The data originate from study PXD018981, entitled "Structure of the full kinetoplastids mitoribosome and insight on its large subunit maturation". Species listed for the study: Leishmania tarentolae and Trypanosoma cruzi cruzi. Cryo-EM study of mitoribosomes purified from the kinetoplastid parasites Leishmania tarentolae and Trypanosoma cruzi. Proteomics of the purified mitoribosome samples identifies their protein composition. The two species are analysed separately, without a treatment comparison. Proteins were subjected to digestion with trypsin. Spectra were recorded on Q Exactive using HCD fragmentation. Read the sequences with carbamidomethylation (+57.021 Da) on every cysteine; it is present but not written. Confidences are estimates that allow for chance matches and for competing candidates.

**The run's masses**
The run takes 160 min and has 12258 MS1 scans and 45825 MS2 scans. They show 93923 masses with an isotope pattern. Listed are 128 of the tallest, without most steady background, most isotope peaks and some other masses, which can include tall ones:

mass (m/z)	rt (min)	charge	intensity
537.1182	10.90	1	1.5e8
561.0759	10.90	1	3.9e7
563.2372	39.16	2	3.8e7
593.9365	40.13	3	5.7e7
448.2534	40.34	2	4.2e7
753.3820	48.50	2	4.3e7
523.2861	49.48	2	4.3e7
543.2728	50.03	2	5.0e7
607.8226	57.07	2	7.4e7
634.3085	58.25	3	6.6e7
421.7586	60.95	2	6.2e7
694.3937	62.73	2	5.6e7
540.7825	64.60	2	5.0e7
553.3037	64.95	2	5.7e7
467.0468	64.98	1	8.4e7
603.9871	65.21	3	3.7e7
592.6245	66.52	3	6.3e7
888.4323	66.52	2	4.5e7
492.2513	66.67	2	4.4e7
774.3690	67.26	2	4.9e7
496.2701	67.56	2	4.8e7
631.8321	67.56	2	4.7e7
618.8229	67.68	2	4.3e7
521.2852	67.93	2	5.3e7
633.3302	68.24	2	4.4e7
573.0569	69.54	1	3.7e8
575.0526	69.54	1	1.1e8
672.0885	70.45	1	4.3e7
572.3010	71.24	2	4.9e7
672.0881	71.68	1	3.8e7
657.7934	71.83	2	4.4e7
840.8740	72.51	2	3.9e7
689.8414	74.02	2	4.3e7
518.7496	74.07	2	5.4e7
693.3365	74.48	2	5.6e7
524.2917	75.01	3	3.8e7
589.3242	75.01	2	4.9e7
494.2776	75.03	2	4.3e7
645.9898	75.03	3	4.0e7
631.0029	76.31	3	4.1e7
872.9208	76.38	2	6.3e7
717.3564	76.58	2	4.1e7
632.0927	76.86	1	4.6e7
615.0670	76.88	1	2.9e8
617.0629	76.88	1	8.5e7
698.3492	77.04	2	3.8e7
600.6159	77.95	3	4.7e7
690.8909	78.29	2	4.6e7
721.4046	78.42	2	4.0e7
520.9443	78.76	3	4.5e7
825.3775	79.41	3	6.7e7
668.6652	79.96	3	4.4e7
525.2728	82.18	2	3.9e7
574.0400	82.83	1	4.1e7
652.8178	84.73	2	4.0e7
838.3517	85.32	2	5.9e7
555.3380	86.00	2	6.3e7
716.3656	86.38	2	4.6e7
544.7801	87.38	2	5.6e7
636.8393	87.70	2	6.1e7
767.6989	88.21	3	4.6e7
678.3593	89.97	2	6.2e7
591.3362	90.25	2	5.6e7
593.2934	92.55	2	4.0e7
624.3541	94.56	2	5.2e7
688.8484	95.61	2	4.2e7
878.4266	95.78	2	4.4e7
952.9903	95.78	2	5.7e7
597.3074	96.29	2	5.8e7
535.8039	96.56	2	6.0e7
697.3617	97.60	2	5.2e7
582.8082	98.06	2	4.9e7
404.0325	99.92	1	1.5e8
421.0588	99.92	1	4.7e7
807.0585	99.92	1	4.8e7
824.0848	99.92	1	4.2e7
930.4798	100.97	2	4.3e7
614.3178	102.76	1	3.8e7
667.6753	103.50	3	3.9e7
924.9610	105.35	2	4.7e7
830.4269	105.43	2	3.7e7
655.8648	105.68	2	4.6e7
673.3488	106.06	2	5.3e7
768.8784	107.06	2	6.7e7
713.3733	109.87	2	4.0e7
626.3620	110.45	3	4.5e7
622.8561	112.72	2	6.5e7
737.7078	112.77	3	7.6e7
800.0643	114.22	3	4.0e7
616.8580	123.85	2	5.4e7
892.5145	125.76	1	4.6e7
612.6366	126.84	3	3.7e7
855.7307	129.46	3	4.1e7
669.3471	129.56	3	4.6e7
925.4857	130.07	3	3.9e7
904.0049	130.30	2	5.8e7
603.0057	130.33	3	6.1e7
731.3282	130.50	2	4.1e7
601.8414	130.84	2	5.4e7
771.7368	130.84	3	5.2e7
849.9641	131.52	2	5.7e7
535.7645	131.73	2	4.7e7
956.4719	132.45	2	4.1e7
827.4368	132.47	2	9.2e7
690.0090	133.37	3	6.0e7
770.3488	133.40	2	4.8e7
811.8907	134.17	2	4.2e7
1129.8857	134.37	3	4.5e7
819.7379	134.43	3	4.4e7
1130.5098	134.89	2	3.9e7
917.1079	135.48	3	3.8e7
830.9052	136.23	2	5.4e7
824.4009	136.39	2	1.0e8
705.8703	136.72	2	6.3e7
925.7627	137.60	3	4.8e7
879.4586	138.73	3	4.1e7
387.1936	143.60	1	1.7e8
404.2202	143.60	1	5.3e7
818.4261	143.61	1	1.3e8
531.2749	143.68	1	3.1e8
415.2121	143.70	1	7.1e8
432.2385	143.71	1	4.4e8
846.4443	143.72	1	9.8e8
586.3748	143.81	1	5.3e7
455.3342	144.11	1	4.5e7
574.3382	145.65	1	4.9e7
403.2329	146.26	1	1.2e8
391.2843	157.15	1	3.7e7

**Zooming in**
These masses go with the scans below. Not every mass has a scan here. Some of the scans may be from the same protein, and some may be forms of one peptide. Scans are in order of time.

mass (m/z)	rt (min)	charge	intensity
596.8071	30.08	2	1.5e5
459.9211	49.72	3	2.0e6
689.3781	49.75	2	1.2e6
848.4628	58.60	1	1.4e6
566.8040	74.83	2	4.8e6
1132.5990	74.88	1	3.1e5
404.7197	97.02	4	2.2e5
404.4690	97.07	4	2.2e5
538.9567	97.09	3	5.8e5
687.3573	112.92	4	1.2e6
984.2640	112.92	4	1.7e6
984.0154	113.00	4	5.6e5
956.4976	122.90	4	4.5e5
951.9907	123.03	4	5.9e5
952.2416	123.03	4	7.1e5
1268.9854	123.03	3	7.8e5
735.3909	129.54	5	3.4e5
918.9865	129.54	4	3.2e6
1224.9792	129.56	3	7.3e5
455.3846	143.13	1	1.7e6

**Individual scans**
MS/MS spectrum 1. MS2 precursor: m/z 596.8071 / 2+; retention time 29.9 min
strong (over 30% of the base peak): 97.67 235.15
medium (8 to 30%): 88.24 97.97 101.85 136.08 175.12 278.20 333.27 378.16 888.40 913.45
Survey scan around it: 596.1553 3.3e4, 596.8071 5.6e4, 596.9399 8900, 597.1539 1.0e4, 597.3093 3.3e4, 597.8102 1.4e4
What each peak is: 175.12 is y1 +R | 378.16 is b3 +YVD | 913.45 is y7-NH3 | 235.15 is a2 | 136.08 is imm Y
Top hit: YVDVQREQR
Est. probability: 0.55
Source protein: Uncharacterized protein (LtaPh_3510900, A0A640KU04), if the peptide is right

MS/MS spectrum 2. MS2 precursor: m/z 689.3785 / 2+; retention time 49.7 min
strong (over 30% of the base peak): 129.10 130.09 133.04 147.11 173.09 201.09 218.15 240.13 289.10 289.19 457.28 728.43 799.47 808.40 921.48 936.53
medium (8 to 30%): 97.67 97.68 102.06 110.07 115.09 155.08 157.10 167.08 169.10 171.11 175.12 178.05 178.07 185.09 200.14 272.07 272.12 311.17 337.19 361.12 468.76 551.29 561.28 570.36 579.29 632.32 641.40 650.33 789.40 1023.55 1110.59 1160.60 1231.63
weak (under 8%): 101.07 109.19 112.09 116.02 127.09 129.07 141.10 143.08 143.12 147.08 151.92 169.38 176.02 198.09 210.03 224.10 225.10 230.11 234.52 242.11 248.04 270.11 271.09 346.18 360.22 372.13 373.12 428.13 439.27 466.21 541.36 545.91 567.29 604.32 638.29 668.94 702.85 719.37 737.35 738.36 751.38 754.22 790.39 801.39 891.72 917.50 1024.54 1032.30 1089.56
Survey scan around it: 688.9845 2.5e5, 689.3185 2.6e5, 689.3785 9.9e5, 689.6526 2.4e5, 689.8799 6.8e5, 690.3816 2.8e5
What each peak is: 147.11 is y1 +K | 218.15 is y2 +A | 289.19 is y3 +A | 360.22 is y4 +A | 457.28 is y5 +P | 570.36 is y6 +L | 641.40 is y7 +A | 728.43 is y8 +S | 799.47 is y9 +A | 936.53 is y10 +H | 468.76 is y10^2+ | 1023.55 is y11 +S | 1110.59 is y12 +S | 604.32 is y13^2+ +P | 171.11 is b2 +LG | 579.29 is b6 | 650.33 is b7 +A | 737.35 is b8 +S | 808.40 is b9 +A | 921.48 is b10 +L | 1089.56 is b12 +PA | 1160.60 is b13 +A | 1231.63 is b14 +A | 129.10 is y1-H2O | 130.09 is y1-NH3 | 200.14 is y2-H2O | 337.19 is b4-H2O | 561.28 is b6-H2O | 632.32 is b7-H2O | 790.39 is b9-H2O | 143.12 is a2 | 551.29 is a6 | 115.09 is int. AA-CO | 127.09 is int. GP-CO | 141.10 is int. PA-CO | 143.08 is int. AA | 155.08 is int. GP | 157.10 is int. PS-CO | 167.08 is int. PS-H2O | 169.10 is int. PA | 185.09 is int. PS | 224.10 is int. GPS-H2O | 225.10 is int. SH | 230.11 is int. ASA | 240.13 is int. PAA | 242.11 is int. GPS | 272.12 is int. PSS | 311.17 is int. PAAA | 110.07 is imm H
Top hit: LGPSSHASALPAAAK
Est. probability: 0.99
Source protein: Uncharacterized protein (LtaPh_3510900, A0A640KU04)

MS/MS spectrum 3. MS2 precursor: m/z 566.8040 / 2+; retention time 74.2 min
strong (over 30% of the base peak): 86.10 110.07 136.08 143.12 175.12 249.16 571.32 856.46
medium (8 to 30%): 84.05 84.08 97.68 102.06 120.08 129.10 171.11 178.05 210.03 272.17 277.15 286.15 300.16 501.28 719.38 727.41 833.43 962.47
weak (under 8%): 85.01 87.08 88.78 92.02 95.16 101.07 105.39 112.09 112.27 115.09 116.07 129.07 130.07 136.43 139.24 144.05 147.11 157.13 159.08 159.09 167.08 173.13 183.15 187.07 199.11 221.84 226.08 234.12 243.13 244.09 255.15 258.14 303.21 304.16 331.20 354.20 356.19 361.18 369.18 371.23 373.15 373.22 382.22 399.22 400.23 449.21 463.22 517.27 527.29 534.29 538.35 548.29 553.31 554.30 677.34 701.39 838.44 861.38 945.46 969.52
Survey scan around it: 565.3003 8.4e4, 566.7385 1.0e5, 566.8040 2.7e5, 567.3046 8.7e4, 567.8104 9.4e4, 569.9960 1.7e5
What each peak is: 175.12 is y1 +R | 373.22 is y3 +PT | 571.32 is y5 +PT | 727.41 is y7 +GV | 856.46 is y8 +E | 277.15 is b2 +YL | 463.22 is b4 +EG | 356.19 is y3-NH3 | 553.31 is y5-H2O | 554.30 is y5-NH3 | 838.44 is y8-H2O | 249.16 is a2 | 159.08 is int. EG-CO | 187.07 is int. EG | 199.11 is int. PT | 243.13 is int. LE | 399.22 is int. LEGV | 84.05 is imm E-H2O | 86.10 is imm L/I | 102.06 is imm E | 112.09 is imm R-NH3 | 136.08 is imm Y
Top hit: YLEGVPTPTR
Est. probability: 0.95
Source protein: Uncharacterized protein (LtaPh_3510900, A0A640KU04)
Probable second peptide in the scan: GLENFATQPR/2 at m/z 566.79, with 171.11 is b2 | 272.17 is y2 | 300.16 is b3 | 400.23 is y3 | 501.28 is y4 | 719.38 is y6 | 833.43 is y7 | 962.47 is y8

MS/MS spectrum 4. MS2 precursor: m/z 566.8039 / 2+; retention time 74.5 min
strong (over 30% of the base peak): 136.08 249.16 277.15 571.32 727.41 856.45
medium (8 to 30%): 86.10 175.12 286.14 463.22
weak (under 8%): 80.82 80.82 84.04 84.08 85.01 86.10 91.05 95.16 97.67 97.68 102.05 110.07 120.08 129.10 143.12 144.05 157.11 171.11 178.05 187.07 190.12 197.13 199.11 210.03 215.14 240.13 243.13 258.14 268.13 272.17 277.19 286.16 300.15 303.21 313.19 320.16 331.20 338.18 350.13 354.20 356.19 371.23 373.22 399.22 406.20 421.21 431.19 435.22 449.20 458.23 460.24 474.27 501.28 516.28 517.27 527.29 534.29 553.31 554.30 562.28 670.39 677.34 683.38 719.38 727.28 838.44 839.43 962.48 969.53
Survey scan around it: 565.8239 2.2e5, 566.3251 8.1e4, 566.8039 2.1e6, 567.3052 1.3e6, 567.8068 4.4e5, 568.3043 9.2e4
Same precursor as scan 3 and at about the same time. Shared peaks include scan 3's b2, b4, y1, y3, y5, y7 and y8.
What each peak is: 175.12 is y1 +R | 373.22 is y3 +PT | 474.27 is y4 +T | 571.32 is y5 +P | 286.16 is y5^2+ | 670.39 is y6 +V | 727.41 is y7 +G | 856.45 is y8 +E | 969.53 is y9 +L | 277.15 is b2 +YL | 406.20 is b3 +E | 463.22 is b4 +G | 562.28 is b5 +V | 157.11 is y1-H2O | 356.19 is y3-NH3 | 553.31 is y5-H2O | 554.30 is y5-NH3 | 838.44 is y8-H2O | 839.43 is b8-H2O | 249.16 is a2 | 435.22 is a4 | 534.29 is a5 | 171.11 is int. PT-CO | 187.07 is int. EG | 197.13 is int. VP | 199.11 is int. PT | 215.14 is int. LE-CO | 243.13 is int. LE | 268.13 is int. EGV-H2O | 286.14 is int. EGV | 300.15 is int. LEG | 399.22 is int. LEGV | 84.04 is imm E-H2O | 86.10 is imm L/I | 102.05 is imm E | 136.08 is imm Y
Top hit: YLEGVPTPTR
Est. probability: 0.99
Source protein: Uncharacterized protein (LtaPh_3510900, A0A640KU04)

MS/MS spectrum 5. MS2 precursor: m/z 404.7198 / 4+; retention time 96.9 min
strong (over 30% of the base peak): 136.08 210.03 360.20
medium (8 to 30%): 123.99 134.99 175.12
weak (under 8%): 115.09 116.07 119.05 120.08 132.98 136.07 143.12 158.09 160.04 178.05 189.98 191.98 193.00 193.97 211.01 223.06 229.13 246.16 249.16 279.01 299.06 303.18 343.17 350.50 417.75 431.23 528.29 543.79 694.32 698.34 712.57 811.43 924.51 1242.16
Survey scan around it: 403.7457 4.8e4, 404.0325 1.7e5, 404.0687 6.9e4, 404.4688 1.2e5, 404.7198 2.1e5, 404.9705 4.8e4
What each peak is: 175.12 is y1 +R | 246.16 is y2 +A | 303.18 is y3 +G | 360.20 is y4 +G | 431.23 is y5 +A | 528.29 is y6 +P | 698.34 is b5 | 811.43 is b6 +L | 924.51 is b7 +L | 158.09 is y1-NH3 | 229.13 is y2-NH3 | 343.17 is y4-NH3 | 249.16 is a2 | 120.08 is imm F | 136.08 is imm Y
Top hit: LYFHHLLYPAGGAR as its M+1 isotope
Est. probability: 0.99
Source protein: Uncharacterized protein (LtaPh_3510900, A0A640KU04)

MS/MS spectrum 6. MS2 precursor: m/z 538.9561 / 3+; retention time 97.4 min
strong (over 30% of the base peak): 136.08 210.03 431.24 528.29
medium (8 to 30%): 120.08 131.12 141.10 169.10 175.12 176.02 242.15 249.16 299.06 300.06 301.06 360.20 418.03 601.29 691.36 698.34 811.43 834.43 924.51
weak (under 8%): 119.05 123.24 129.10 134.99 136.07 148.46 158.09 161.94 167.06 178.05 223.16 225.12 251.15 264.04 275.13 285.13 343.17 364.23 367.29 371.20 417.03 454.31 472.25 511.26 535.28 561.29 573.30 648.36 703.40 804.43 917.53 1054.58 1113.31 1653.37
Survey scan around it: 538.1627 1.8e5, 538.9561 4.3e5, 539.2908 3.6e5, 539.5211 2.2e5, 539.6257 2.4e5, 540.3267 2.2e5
What each peak is: 175.12 is y1 +R | 360.20 is y4 +GGA | 431.24 is y5 +A | 528.29 is y6 +P | 691.36 is y7 +Y | 804.43 is y8 +L | 917.53 is y9 +L | 1054.58 is y10 +H | 561.29 is b4 | 698.34 is b5 +H | 811.43 is b6 +L | 924.51 is b7 +L | 158.09 is y1-NH3 | 343.17 is y4-NH3 | 511.26 is y6-NH3 | 535.28 is b8-H2O^2+ | 249.16 is a2 | 141.10 is int. PA-CO | 169.10 is int. PA | 223.16 is int. HL-CO | 251.15 is int. HL | 275.13 is int. HH | 285.13 is int. FH | 364.23 is int. HLL | 120.08 is imm F | 136.08 is imm Y
Top hit: LYFHHLLYPAGGAR
Est. probability: 0.99
Source protein: Uncharacterized protein (LtaPh_3510900, A0A640KU04)

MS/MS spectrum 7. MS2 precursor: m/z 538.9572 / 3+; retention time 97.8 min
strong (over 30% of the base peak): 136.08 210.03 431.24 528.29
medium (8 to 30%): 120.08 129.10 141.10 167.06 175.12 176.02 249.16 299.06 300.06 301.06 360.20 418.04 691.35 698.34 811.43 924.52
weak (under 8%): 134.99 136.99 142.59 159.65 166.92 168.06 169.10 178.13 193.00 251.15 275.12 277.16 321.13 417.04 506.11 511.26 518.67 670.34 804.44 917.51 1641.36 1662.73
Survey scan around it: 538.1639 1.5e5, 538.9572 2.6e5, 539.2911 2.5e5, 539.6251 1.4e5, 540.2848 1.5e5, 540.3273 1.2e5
The same precursor as scan 6 and at about the same time. Shared peaks include that scan's b6, b7, y1, y4, y5, y6, y7 and y8.
What each peak is: 175.12 is y1 +R | 360.20 is y4 +GGA | 431.24 is y5 +A | 528.29 is y6 +P | 691.35 is y7 +Y | 804.44 is y8 +L | 277.16 is b2 +LY | 698.34 is b5 +FHH | 811.43 is b6 +L | 924.52 is b7 +L | 511.26 is y6-NH3 | 249.16 is a2 | 141.10 is int. PA-CO | 169.10 is int. PA | 251.15 is int. HL | 275.12 is int. HH | 120.08 is imm F | 136.08 is imm Y
Top hit: LYFHHLLYPAGGAR
Est. probability: 0.99
Source protein: Uncharacterized protein (LtaPh_3510900, A0A640KU04)

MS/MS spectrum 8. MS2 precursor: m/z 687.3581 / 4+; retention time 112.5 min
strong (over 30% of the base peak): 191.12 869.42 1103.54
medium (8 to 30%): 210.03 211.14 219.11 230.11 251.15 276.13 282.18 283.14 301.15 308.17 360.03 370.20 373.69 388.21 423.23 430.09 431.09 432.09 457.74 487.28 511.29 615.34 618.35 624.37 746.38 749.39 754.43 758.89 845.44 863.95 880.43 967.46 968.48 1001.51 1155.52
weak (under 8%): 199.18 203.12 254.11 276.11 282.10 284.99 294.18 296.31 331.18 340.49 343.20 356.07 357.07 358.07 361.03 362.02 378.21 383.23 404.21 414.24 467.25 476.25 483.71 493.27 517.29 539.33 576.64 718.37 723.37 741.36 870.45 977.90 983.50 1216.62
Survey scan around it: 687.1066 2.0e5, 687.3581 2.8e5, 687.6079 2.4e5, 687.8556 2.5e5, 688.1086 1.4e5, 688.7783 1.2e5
What each peak is: none
Top hit: no peptide assigned
A peptide near this m/z would explain some peaks: HLHVQMVSSPLATQIPHGAGAGYAFR/4 at m/z 687.11, with 251.15 is b2 | 388.21 is b3 | 487.28 is b4 | 615.34 is b5 | 741.36 is y7 | 746.38 is b6 | 845.44 is b7 | 869.42 is y9 | 1103.54 is y11 | 1216.62 is y12

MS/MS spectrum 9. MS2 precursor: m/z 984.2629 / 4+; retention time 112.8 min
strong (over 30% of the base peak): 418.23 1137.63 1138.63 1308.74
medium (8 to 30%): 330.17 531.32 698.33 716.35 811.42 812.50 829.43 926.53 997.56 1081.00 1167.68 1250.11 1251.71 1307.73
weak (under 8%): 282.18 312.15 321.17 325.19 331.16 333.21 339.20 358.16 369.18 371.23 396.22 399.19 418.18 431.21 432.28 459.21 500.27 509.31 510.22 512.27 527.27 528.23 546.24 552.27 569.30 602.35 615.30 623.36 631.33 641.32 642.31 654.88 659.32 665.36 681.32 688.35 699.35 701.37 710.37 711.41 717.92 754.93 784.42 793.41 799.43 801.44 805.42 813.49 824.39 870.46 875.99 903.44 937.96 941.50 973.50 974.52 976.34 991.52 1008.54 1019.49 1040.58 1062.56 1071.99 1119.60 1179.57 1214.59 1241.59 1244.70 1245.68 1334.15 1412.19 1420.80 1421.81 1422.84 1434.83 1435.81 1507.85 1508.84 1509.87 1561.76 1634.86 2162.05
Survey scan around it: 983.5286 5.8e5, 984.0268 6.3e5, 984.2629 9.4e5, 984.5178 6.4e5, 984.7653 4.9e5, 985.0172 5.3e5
What each peak is: 321.17 is y3 +SSK | 418.23 is y4 +P | 531.32 is y5 +I | 602.35 is y6 +A | 812.50 is y8 +PL | 926.53 is y9 +N | 997.56 is y10 +A | 1167.68 is y12 +GL | 1434.83 is y15 +PAV | 717.92 is y15^2+ | 1019.49 is b9 | 937.96 is b16^2+ | 1081.00 is b19^2+ +QSA | 1214.59 is b22^2+ +PVA | 1250.11 is b23^2+ +A | 1334.15 is b25^2+ +PA | 1412.19 is b27^2+ +VG | 701.37 is b7-H2O | 1071.99 is b19-H2O^2+ | 1241.59 is b23-NH3^2+ | 282.18 is int. PLA | 325.19 is int. NPL | 339.20 is int. APVA | 396.22 is int. LANP | 509.31 is int. PAVGLA
Top hit: KTASMLSHYSQQQQQQQSAPVAAPAVGLANPLAIPSSK as its M+1 isotope
Est. probability: 0.90
Source protein: Uncharacterized protein (LtaPh_3510900, A0A640KU04)

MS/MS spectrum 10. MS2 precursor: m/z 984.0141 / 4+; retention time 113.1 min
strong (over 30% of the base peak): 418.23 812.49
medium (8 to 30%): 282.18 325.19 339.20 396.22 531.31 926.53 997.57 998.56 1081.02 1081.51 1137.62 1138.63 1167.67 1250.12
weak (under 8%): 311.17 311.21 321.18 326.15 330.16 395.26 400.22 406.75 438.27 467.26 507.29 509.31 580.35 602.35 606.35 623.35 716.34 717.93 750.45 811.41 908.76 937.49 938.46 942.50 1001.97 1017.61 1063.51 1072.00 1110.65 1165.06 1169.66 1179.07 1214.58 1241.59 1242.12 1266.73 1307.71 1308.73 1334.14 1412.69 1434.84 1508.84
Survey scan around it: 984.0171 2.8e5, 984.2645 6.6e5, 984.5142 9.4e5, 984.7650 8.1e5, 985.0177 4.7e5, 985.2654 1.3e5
What each peak is: 321.18 is y3 +SSK | 418.23 is y4 +P | 531.31 is y5 +I | 602.35 is y6 +A | 812.49 is y8 +PL | 406.75 is y8^2+ | 926.53 is y9 +N | 997.57 is y10 +A | 1110.65 is y11 +L | 1167.67 is y12 +G | 1266.73 is y13 +V | 1434.84 is y15 +PA | 717.93 is y15^2+ | 1001.97 is b17^2+ | 1081.02 is b19^2+ +SA | 1179.07 is b21^2+ +PV | 1214.58 is b22^2+ +A | 1250.12 is b23^2+ +A | 1334.14 is b25^2+ +PA | 400.22 is y4-H2O | 1072.00 is b19-H2O^2+ | 1241.59 is b23-NH3^2+ | 282.18 is int. PLA | 311.17 is int. AAPA | 325.19 is int. NPL | 339.20 is int. APVA | 395.26 is int. PLAI | 396.22 is int. LANP | 438.27 is int. PAVGL | 507.29 is int. PVAAPA | 509.31 is int. PAVGLA
Top hit: KTASMLSHYSQQQQQQQSAPVAAPAVGLANPLAIPSSK
Est. probability: 0.90
Source protein: Uncharacterized protein (LtaPh_3510900, A0A640KU04)

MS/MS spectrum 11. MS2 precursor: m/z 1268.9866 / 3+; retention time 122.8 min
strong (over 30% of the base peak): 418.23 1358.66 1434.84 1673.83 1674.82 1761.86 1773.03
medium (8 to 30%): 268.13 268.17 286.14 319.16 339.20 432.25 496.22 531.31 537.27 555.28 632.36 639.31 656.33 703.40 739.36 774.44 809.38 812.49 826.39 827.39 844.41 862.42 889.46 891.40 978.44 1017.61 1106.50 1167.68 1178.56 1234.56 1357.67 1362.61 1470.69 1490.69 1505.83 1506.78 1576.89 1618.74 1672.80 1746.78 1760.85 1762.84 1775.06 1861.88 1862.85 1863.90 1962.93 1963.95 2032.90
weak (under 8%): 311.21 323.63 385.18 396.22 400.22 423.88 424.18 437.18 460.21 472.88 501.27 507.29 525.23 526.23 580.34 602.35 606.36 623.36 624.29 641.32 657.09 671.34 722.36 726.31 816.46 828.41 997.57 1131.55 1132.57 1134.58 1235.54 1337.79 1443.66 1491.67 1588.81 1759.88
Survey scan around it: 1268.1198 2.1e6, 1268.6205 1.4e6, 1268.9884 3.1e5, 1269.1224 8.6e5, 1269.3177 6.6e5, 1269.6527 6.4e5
Compared with scan 10, the neutral mass is about 128.09 Da lighter. Recurring here: that scan's y4, y5, y6, y8, y10, y12 and y15.
What each peak is: 418.23 is y4 | 531.31 is y5 +I | 602.35 is y6 +A | 812.49 is y8 +PL | 997.57 is y10 +AN | 1167.68 is y12 +GL | 1337.79 is y14 +AV | 1434.84 is y15 +P | 1576.89 is y17 +AA | 1773.03 is y19 +PV | 891.40 is b8 | 978.44 is b9 +S | 1106.50 is b10 +Q | 1234.56 is b11 +Q | 1362.61 is b12 +Q | 1490.69 is b13 +Q | 1618.74 is b14 +Q | 1746.78 is b15 +Q | 2032.90 is b18 +QSA | 400.22 is y4-H2O | 268.17 is int. APV | 339.20 is int. APVA | 396.22 is int. LANP | 507.29 is int. PVAAPA
Top hit: TASMLSHYSQQQQQQQSAPVAAPAVGLANPLAIPSSK
Est. probability: 0.99
Source protein: Uncharacterized protein (LtaPh_3510900, A0A640KU04)
Probable second peptide in the scan: SSPTSLTTSPAFPENQDAASIIDGK/2 at m/z 1267.62, with 319.16 is y3 | 432.25 is y4 | 632.36 is y6 | 703.40 is y7 | 774.44 is y8 | 862.42 is b9 | 889.46 is y9 | 1357.67 is y13

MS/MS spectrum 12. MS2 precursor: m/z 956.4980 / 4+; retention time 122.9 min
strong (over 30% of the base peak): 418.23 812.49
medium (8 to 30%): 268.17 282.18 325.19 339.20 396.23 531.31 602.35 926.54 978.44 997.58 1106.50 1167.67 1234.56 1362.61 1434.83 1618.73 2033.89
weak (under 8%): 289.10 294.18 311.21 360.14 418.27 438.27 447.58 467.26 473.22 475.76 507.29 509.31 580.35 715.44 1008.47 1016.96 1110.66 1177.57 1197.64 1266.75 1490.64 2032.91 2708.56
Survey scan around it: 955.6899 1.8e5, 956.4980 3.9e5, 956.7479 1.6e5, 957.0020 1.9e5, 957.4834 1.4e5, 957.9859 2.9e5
What each peak is: 418.23 is y4 | 531.31 is y5 +I | 602.35 is y6 +A | 715.44 is y7 +L | 812.49 is y8 +P | 926.54 is y9 +N | 997.58 is y10 +A | 1110.66 is y11 +L | 1167.67 is y12 +G | 1266.75 is y13 +V | 1434.83 is y15 +PA | 978.44 is b9 | 1106.50 is b10 +Q | 1234.56 is b11 +Q | 1362.61 is b12 +Q | 1618.73 is b14 +QQ | 2032.91 is b18 | 1016.96 is b18^2+ | 1008.47 is b18-NH3^2+ | 268.17 is int. PAV | 282.18 is int. PLA | 325.19 is int. NPL | 339.20 is int. VAAP | 396.23 is int. LANP | 438.27 is int. PAVGL | 509.31 is int. PAVGLA
Top hit: TASMLSHYSQQQQQQQSAP(+15.99)VAAPAVGLANPLAIPSSK as its M+2 isotope
Est. probability: 0.80
Alternative assignments: TASMLSHYSQQQQQQQSAPVAAP(+15.99)AVGLANPLAIPSSK as its M+2 isotope - 0.05
Source protein: Uncharacterized protein (LtaPh_3510900, A0A640KU04)

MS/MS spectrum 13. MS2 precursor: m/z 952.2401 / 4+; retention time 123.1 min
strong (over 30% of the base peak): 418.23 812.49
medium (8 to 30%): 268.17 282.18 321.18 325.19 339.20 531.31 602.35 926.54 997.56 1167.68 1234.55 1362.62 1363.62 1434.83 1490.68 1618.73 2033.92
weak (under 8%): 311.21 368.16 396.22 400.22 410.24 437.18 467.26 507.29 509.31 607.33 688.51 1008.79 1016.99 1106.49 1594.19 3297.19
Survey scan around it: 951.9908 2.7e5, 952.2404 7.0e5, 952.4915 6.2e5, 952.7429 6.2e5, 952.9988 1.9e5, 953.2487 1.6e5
What each peak is: 321.18 is y3 +SSK | 418.23 is y4 +P | 531.31 is y5 +I | 602.35 is y6 +A | 812.49 is y8 +PL | 926.54 is y9 +N | 997.56 is y10 +A | 1167.68 is y12 +GL | 1434.83 is y15 +PAV | 1106.49 is b10 | 1234.55 is b11 +Q | 1362.62 is b12 +Q | 1490.68 is b13 +Q | 1618.73 is b14 +Q | 400.22 is y4-H2O | 268.17 is int. APV | 282.18 is int. PLA | 325.19 is int. NPL | 339.20 is int. APVA | 396.22 is int. LANP | 507.29 is int. PVAAPA | 509.31 is int. PAVGLA | 1363.62 is b12 isotope
Top hit: TASMLSHYSQQQQQQQSAPVAAPAVGLANPLAIPSSK as its M+1 isotope
Est. probability: 0.85
Source protein: Uncharacterized protein (LtaPh_3510900, A0A640KU04)

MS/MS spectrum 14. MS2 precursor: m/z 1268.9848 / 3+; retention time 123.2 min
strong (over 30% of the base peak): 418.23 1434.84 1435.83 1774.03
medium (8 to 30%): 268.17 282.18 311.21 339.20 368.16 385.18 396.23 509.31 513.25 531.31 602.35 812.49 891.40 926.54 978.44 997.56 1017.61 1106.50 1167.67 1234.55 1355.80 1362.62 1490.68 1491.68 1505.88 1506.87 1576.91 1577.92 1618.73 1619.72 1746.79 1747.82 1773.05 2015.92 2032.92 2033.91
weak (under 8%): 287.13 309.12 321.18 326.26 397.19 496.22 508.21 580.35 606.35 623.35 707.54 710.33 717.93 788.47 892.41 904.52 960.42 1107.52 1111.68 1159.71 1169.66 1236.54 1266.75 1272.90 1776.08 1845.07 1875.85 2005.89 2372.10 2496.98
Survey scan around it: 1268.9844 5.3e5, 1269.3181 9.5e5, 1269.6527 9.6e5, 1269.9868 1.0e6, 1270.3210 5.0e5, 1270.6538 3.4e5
The same precursor as scan 11 and at about the same time. The peaks in common include that scan's y5, y6, y8, y10, y12, y15, y17 and y19.
What each peak is: 321.18 is y3 +SSK | 418.23 is y4 +P | 531.31 is y5 +I | 602.35 is y6 +A | 812.49 is y8 +PL | 926.54 is y9 +N | 997.56 is y10 +A | 1167.67 is y12 +GL | 1266.75 is y13 +V | 1434.84 is y15 +PA | 717.93 is y15^2+ | 1505.88 is y16 +A | 1576.91 is y17 +A | 1773.05 is y19 +PV | 891.40 is b8 | 978.44 is b9 +S | 1106.50 is b10 +Q | 1234.55 is b11 +Q | 1362.62 is b12 +Q | 1490.68 is b13 +Q | 1618.73 is b14 +Q | 1746.79 is b15 +Q | 2032.92 is b18 +QSA | 710.33 is b7-H2O | 960.42 is b9-H2O | 2015.92 is b18-NH3 | 268.17 is int. APV | 282.18 is int. PLA | 287.13 is int. QSA | 339.20 is int. APVA | 385.18 is int. QQQ | 396.23 is int. LANP | 509.31 is int. PAVGLA | 513.25 is int. QQQQ | 1491.68 is b13 isotope | 1577.92 is y17 isotope | 2033.91 is b18 isotope
Top hit: TASMLSHYSQQQQQQQSAPVAAPAVGLANPLAIPSSK
Est. probability: 0.99
Source protein: Uncharacterized protein (LtaPh_3510900, A0A640KU04)

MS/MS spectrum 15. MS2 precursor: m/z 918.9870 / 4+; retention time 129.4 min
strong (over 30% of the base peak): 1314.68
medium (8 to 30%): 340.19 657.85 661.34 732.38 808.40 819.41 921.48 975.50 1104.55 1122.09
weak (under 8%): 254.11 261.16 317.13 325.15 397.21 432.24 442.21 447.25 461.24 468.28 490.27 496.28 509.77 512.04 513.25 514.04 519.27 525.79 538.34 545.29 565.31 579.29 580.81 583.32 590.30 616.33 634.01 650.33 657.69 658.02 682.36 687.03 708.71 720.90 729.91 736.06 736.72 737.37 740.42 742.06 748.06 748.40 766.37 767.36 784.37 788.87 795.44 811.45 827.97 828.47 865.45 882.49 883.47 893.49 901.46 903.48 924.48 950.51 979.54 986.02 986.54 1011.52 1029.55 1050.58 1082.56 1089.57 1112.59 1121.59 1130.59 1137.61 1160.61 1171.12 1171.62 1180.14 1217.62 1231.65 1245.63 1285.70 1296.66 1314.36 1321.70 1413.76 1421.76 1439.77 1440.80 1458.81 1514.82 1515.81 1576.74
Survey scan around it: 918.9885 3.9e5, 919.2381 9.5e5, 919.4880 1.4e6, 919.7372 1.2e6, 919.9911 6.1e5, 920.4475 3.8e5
Compared with scan 2, the neutral mass is about 2295.18 Da heavier. Shared peaks include that scan's b6, b7, b8, b9, b10, b12, b13 and b14.
What each peak is: 432.24 is y3 +WAR | 519.27 is y4 +S | 590.30 is y5 +A | 661.34 is y6 +A | 732.38 is y7 +A | 819.41 is y8 +S | 975.50 is y10 +GV | 1104.55 is y11 +E | 1217.62 is y12 +I | 1314.68 is y13 +P | 657.85 is y13^2+ | 1413.76 is y14 +V | 1514.82 is y15 +T | 979.54 is y30^3+ | 579.29 is b6 | 650.33 is b7 +A | 737.37 is b8 +S | 808.40 is b9 +A | 921.48 is b10 +L | 461.24 is b10^2+ | 509.77 is b11^2+ +P | 1089.57 is b12 +A | 545.29 is b12^2+ | 1160.61 is b13 +A | 580.81 is b13^2+ | 1231.65 is b14 +A | 616.33 is b14^2+ | 1458.81 is b16 +KV | 729.91 is b16^2+ | 827.97 is b18^2+ +PV | 893.49 is b19^2+ +M | 950.51 is b20^2+ +N | 634.01 is b20^3+ | 986.02 is b21^2+ +A | 657.69 is b21^3+ | 1029.55 is b22^2+ +S | 1130.59 is b24^2+ +TT | 1180.14 is b25^2+ +V | 901.46 is y9-NH3 | 1296.66 is y13-H2O | 903.48 is b10-H2O | 1440.80 is b16-H2O | 720.90 is b16-H2O^2+ | 1121.59 is b24-H2O^2+ | 1122.09 is b24-NH3^2+ | 1171.12 is b25-H2O^2+ | 1171.62 is b25-NH3^2+ | 317.13 is int. MNA | 340.19 is int. PIE | 397.21 is int. PIEG | 442.21 is int. PVMN | 513.25 is int. PVMNA | 538.34 is int. PAAAKV | 828.47 is b18^2+ isotope | 986.54 is b21^2+ isotope
Top hit: LGPSSHASALPAAAKVPVMNASTTVPIEGVSAAASWAR
Est. probability: 0.99
Source protein: Uncharacterized protein (LtaPh_3510900, A0A640KU04)

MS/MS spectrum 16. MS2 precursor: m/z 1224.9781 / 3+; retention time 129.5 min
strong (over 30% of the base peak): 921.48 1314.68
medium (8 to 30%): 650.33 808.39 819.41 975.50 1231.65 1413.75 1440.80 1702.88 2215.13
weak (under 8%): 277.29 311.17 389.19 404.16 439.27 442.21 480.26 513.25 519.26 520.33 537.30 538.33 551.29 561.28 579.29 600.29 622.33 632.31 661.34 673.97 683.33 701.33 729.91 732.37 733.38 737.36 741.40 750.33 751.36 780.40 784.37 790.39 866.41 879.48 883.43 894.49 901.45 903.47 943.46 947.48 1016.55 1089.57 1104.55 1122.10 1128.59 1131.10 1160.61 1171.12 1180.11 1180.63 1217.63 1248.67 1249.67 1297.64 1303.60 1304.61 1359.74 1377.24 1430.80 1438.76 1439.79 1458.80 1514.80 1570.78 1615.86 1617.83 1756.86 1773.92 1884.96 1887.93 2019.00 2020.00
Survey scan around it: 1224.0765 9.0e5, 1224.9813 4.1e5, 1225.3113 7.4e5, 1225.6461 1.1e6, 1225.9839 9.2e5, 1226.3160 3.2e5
The same neutral mass as scan 15, at another charge and at about the same time. Recurring here: that scan's y6, y8, y10, y11, y12, y13, y14 and y15.
What each peak is: 519.26 is y4 | 661.34 is y6 +AA | 819.41 is y8 +SA | 975.50 is y10 +GV | 1104.55 is y11 +E | 1217.63 is y12 +I | 1314.68 is y13 +P | 1413.75 is y14 +V | 1514.80 is y15 +T | 1615.86 is y16 +T | 1702.88 is y17 +S | 1773.92 is y18 +A | 2019.00 is y20 +MN | 2215.13 is y22 +PV | 579.29 is b6 | 650.33 is b7 +A | 737.36 is b8 +S | 808.39 is b9 +A | 921.48 is b10 +L | 1089.57 is b12 +PA | 1160.61 is b13 +A | 1231.65 is b14 +A | 1359.74 is b15 +K | 1458.80 is b16 +V | 729.91 is b16^2+ | 1180.11 is b25^2+ | 901.45 is y9-NH3 | 1297.64 is y13-NH3 | 561.28 is b6-H2O | 632.31 is b7-H2O | 790.39 is b9-H2O | 903.47 is b10-H2O | 1440.80 is b16-H2O | 1171.12 is b25-H2O^2+ | 551.29 is a6 | 622.33 is a7 | 780.40 is a9 | 311.17 is int. PAAA | 404.16 is int. MNAS | 439.27 is int. PAAAK | 442.21 is int. PVMN | 513.25 is int. PVMNA | 538.33 is int. PAAAKV | 600.29 is int. PVMNAS | 2020.00 is y20 isotope
Top hit: LGPSSHASALPAAAKVPVMNASTTVPIEGVSAAASWAR
Est. probability: 0.99
Source protein: Uncharacterized protein (LtaPh_3510900, A0A640KU04)

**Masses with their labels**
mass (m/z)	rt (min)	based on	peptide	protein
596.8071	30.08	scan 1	YVDVQREQR (uncertain)	Uncharacterized protein (A0A640KU04), if the peptide is right
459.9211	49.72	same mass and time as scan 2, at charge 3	LGPSSHASALPAAAK	Uncharacterized protein (A0A640KU04)
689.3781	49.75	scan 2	LGPSSHASALPAAAK	Uncharacterized protein (A0A640KU04)
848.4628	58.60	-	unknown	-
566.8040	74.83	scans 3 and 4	YLEGVPTPTR	Uncharacterized protein (A0A640KU04)
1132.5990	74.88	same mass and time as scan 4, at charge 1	YLEGVPTPTR	Uncharacterized protein (A0A640KU04)
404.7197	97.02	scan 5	LYFHHLLYPAGGAR as its M+1 isotope	Uncharacterized protein (A0A640KU04)
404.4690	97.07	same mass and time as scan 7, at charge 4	LYFHHLLYPAGGAR	Uncharacterized protein (A0A640KU04)
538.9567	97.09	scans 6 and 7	LYFHHLLYPAGGAR	Uncharacterized protein (A0A640KU04)
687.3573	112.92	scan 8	unknown	-
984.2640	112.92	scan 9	KTASMLSHYSQQQQQQQSAPVAAPAVGLANPLAIPSSK as its M+1 isotope	Uncharacterized protein (A0A640KU04)
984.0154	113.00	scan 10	KTASMLSHYSQQQQQQQSAPVAAPAVGLANPLAIPSSK	Uncharacterized protein (A0A640KU04)
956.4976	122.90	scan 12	TASMLSHYSQQQQQQQSAP(+15.99)VAAPAVGLANPLAIPSSK as its M+2 isotope (site uncertain)	Uncharacterized protein (A0A640KU04)
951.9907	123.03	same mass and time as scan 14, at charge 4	TASMLSHYSQQQQQQQSAPVAAPAVGLANPLAIPSSK	Uncharacterized protein (A0A640KU04)
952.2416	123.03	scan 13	TASMLSHYSQQQQQQQSAPVAAPAVGLANPLAIPSSK as its M+1 isotope	Uncharacterized protein (A0A640KU04)
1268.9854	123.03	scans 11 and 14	TASMLSHYSQQQQQQQSAPVAAPAVGLANPLAIPSSK	Uncharacterized protein (A0A640KU04)
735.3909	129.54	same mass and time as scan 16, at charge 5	LGPSSHASALPAAAKVPVMNASTTVPIEGVSAAASWAR	Uncharacterized protein (A0A640KU04)
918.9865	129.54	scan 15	LGPSSHASALPAAAKVPVMNASTTVPIEGVSAAASWAR	Uncharacterized protein (A0A640KU04)
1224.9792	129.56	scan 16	LGPSSHASALPAAAKVPVMNASTTVPIEGVSAAASWAR	Uncharacterized protein (A0A640KU04)
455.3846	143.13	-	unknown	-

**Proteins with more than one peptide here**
- Scans 2, 3, 4, 5, 6, 7, 9, 10, 11, 12, 13, 14, 15 and 16: 6 peptides of Uncharacterized protein (LtaPh_3510900, A0A640KU04). These scans cover residues 20-29, 66-79 and 105-180 of its 805 residues. Scan 1 may belong here too.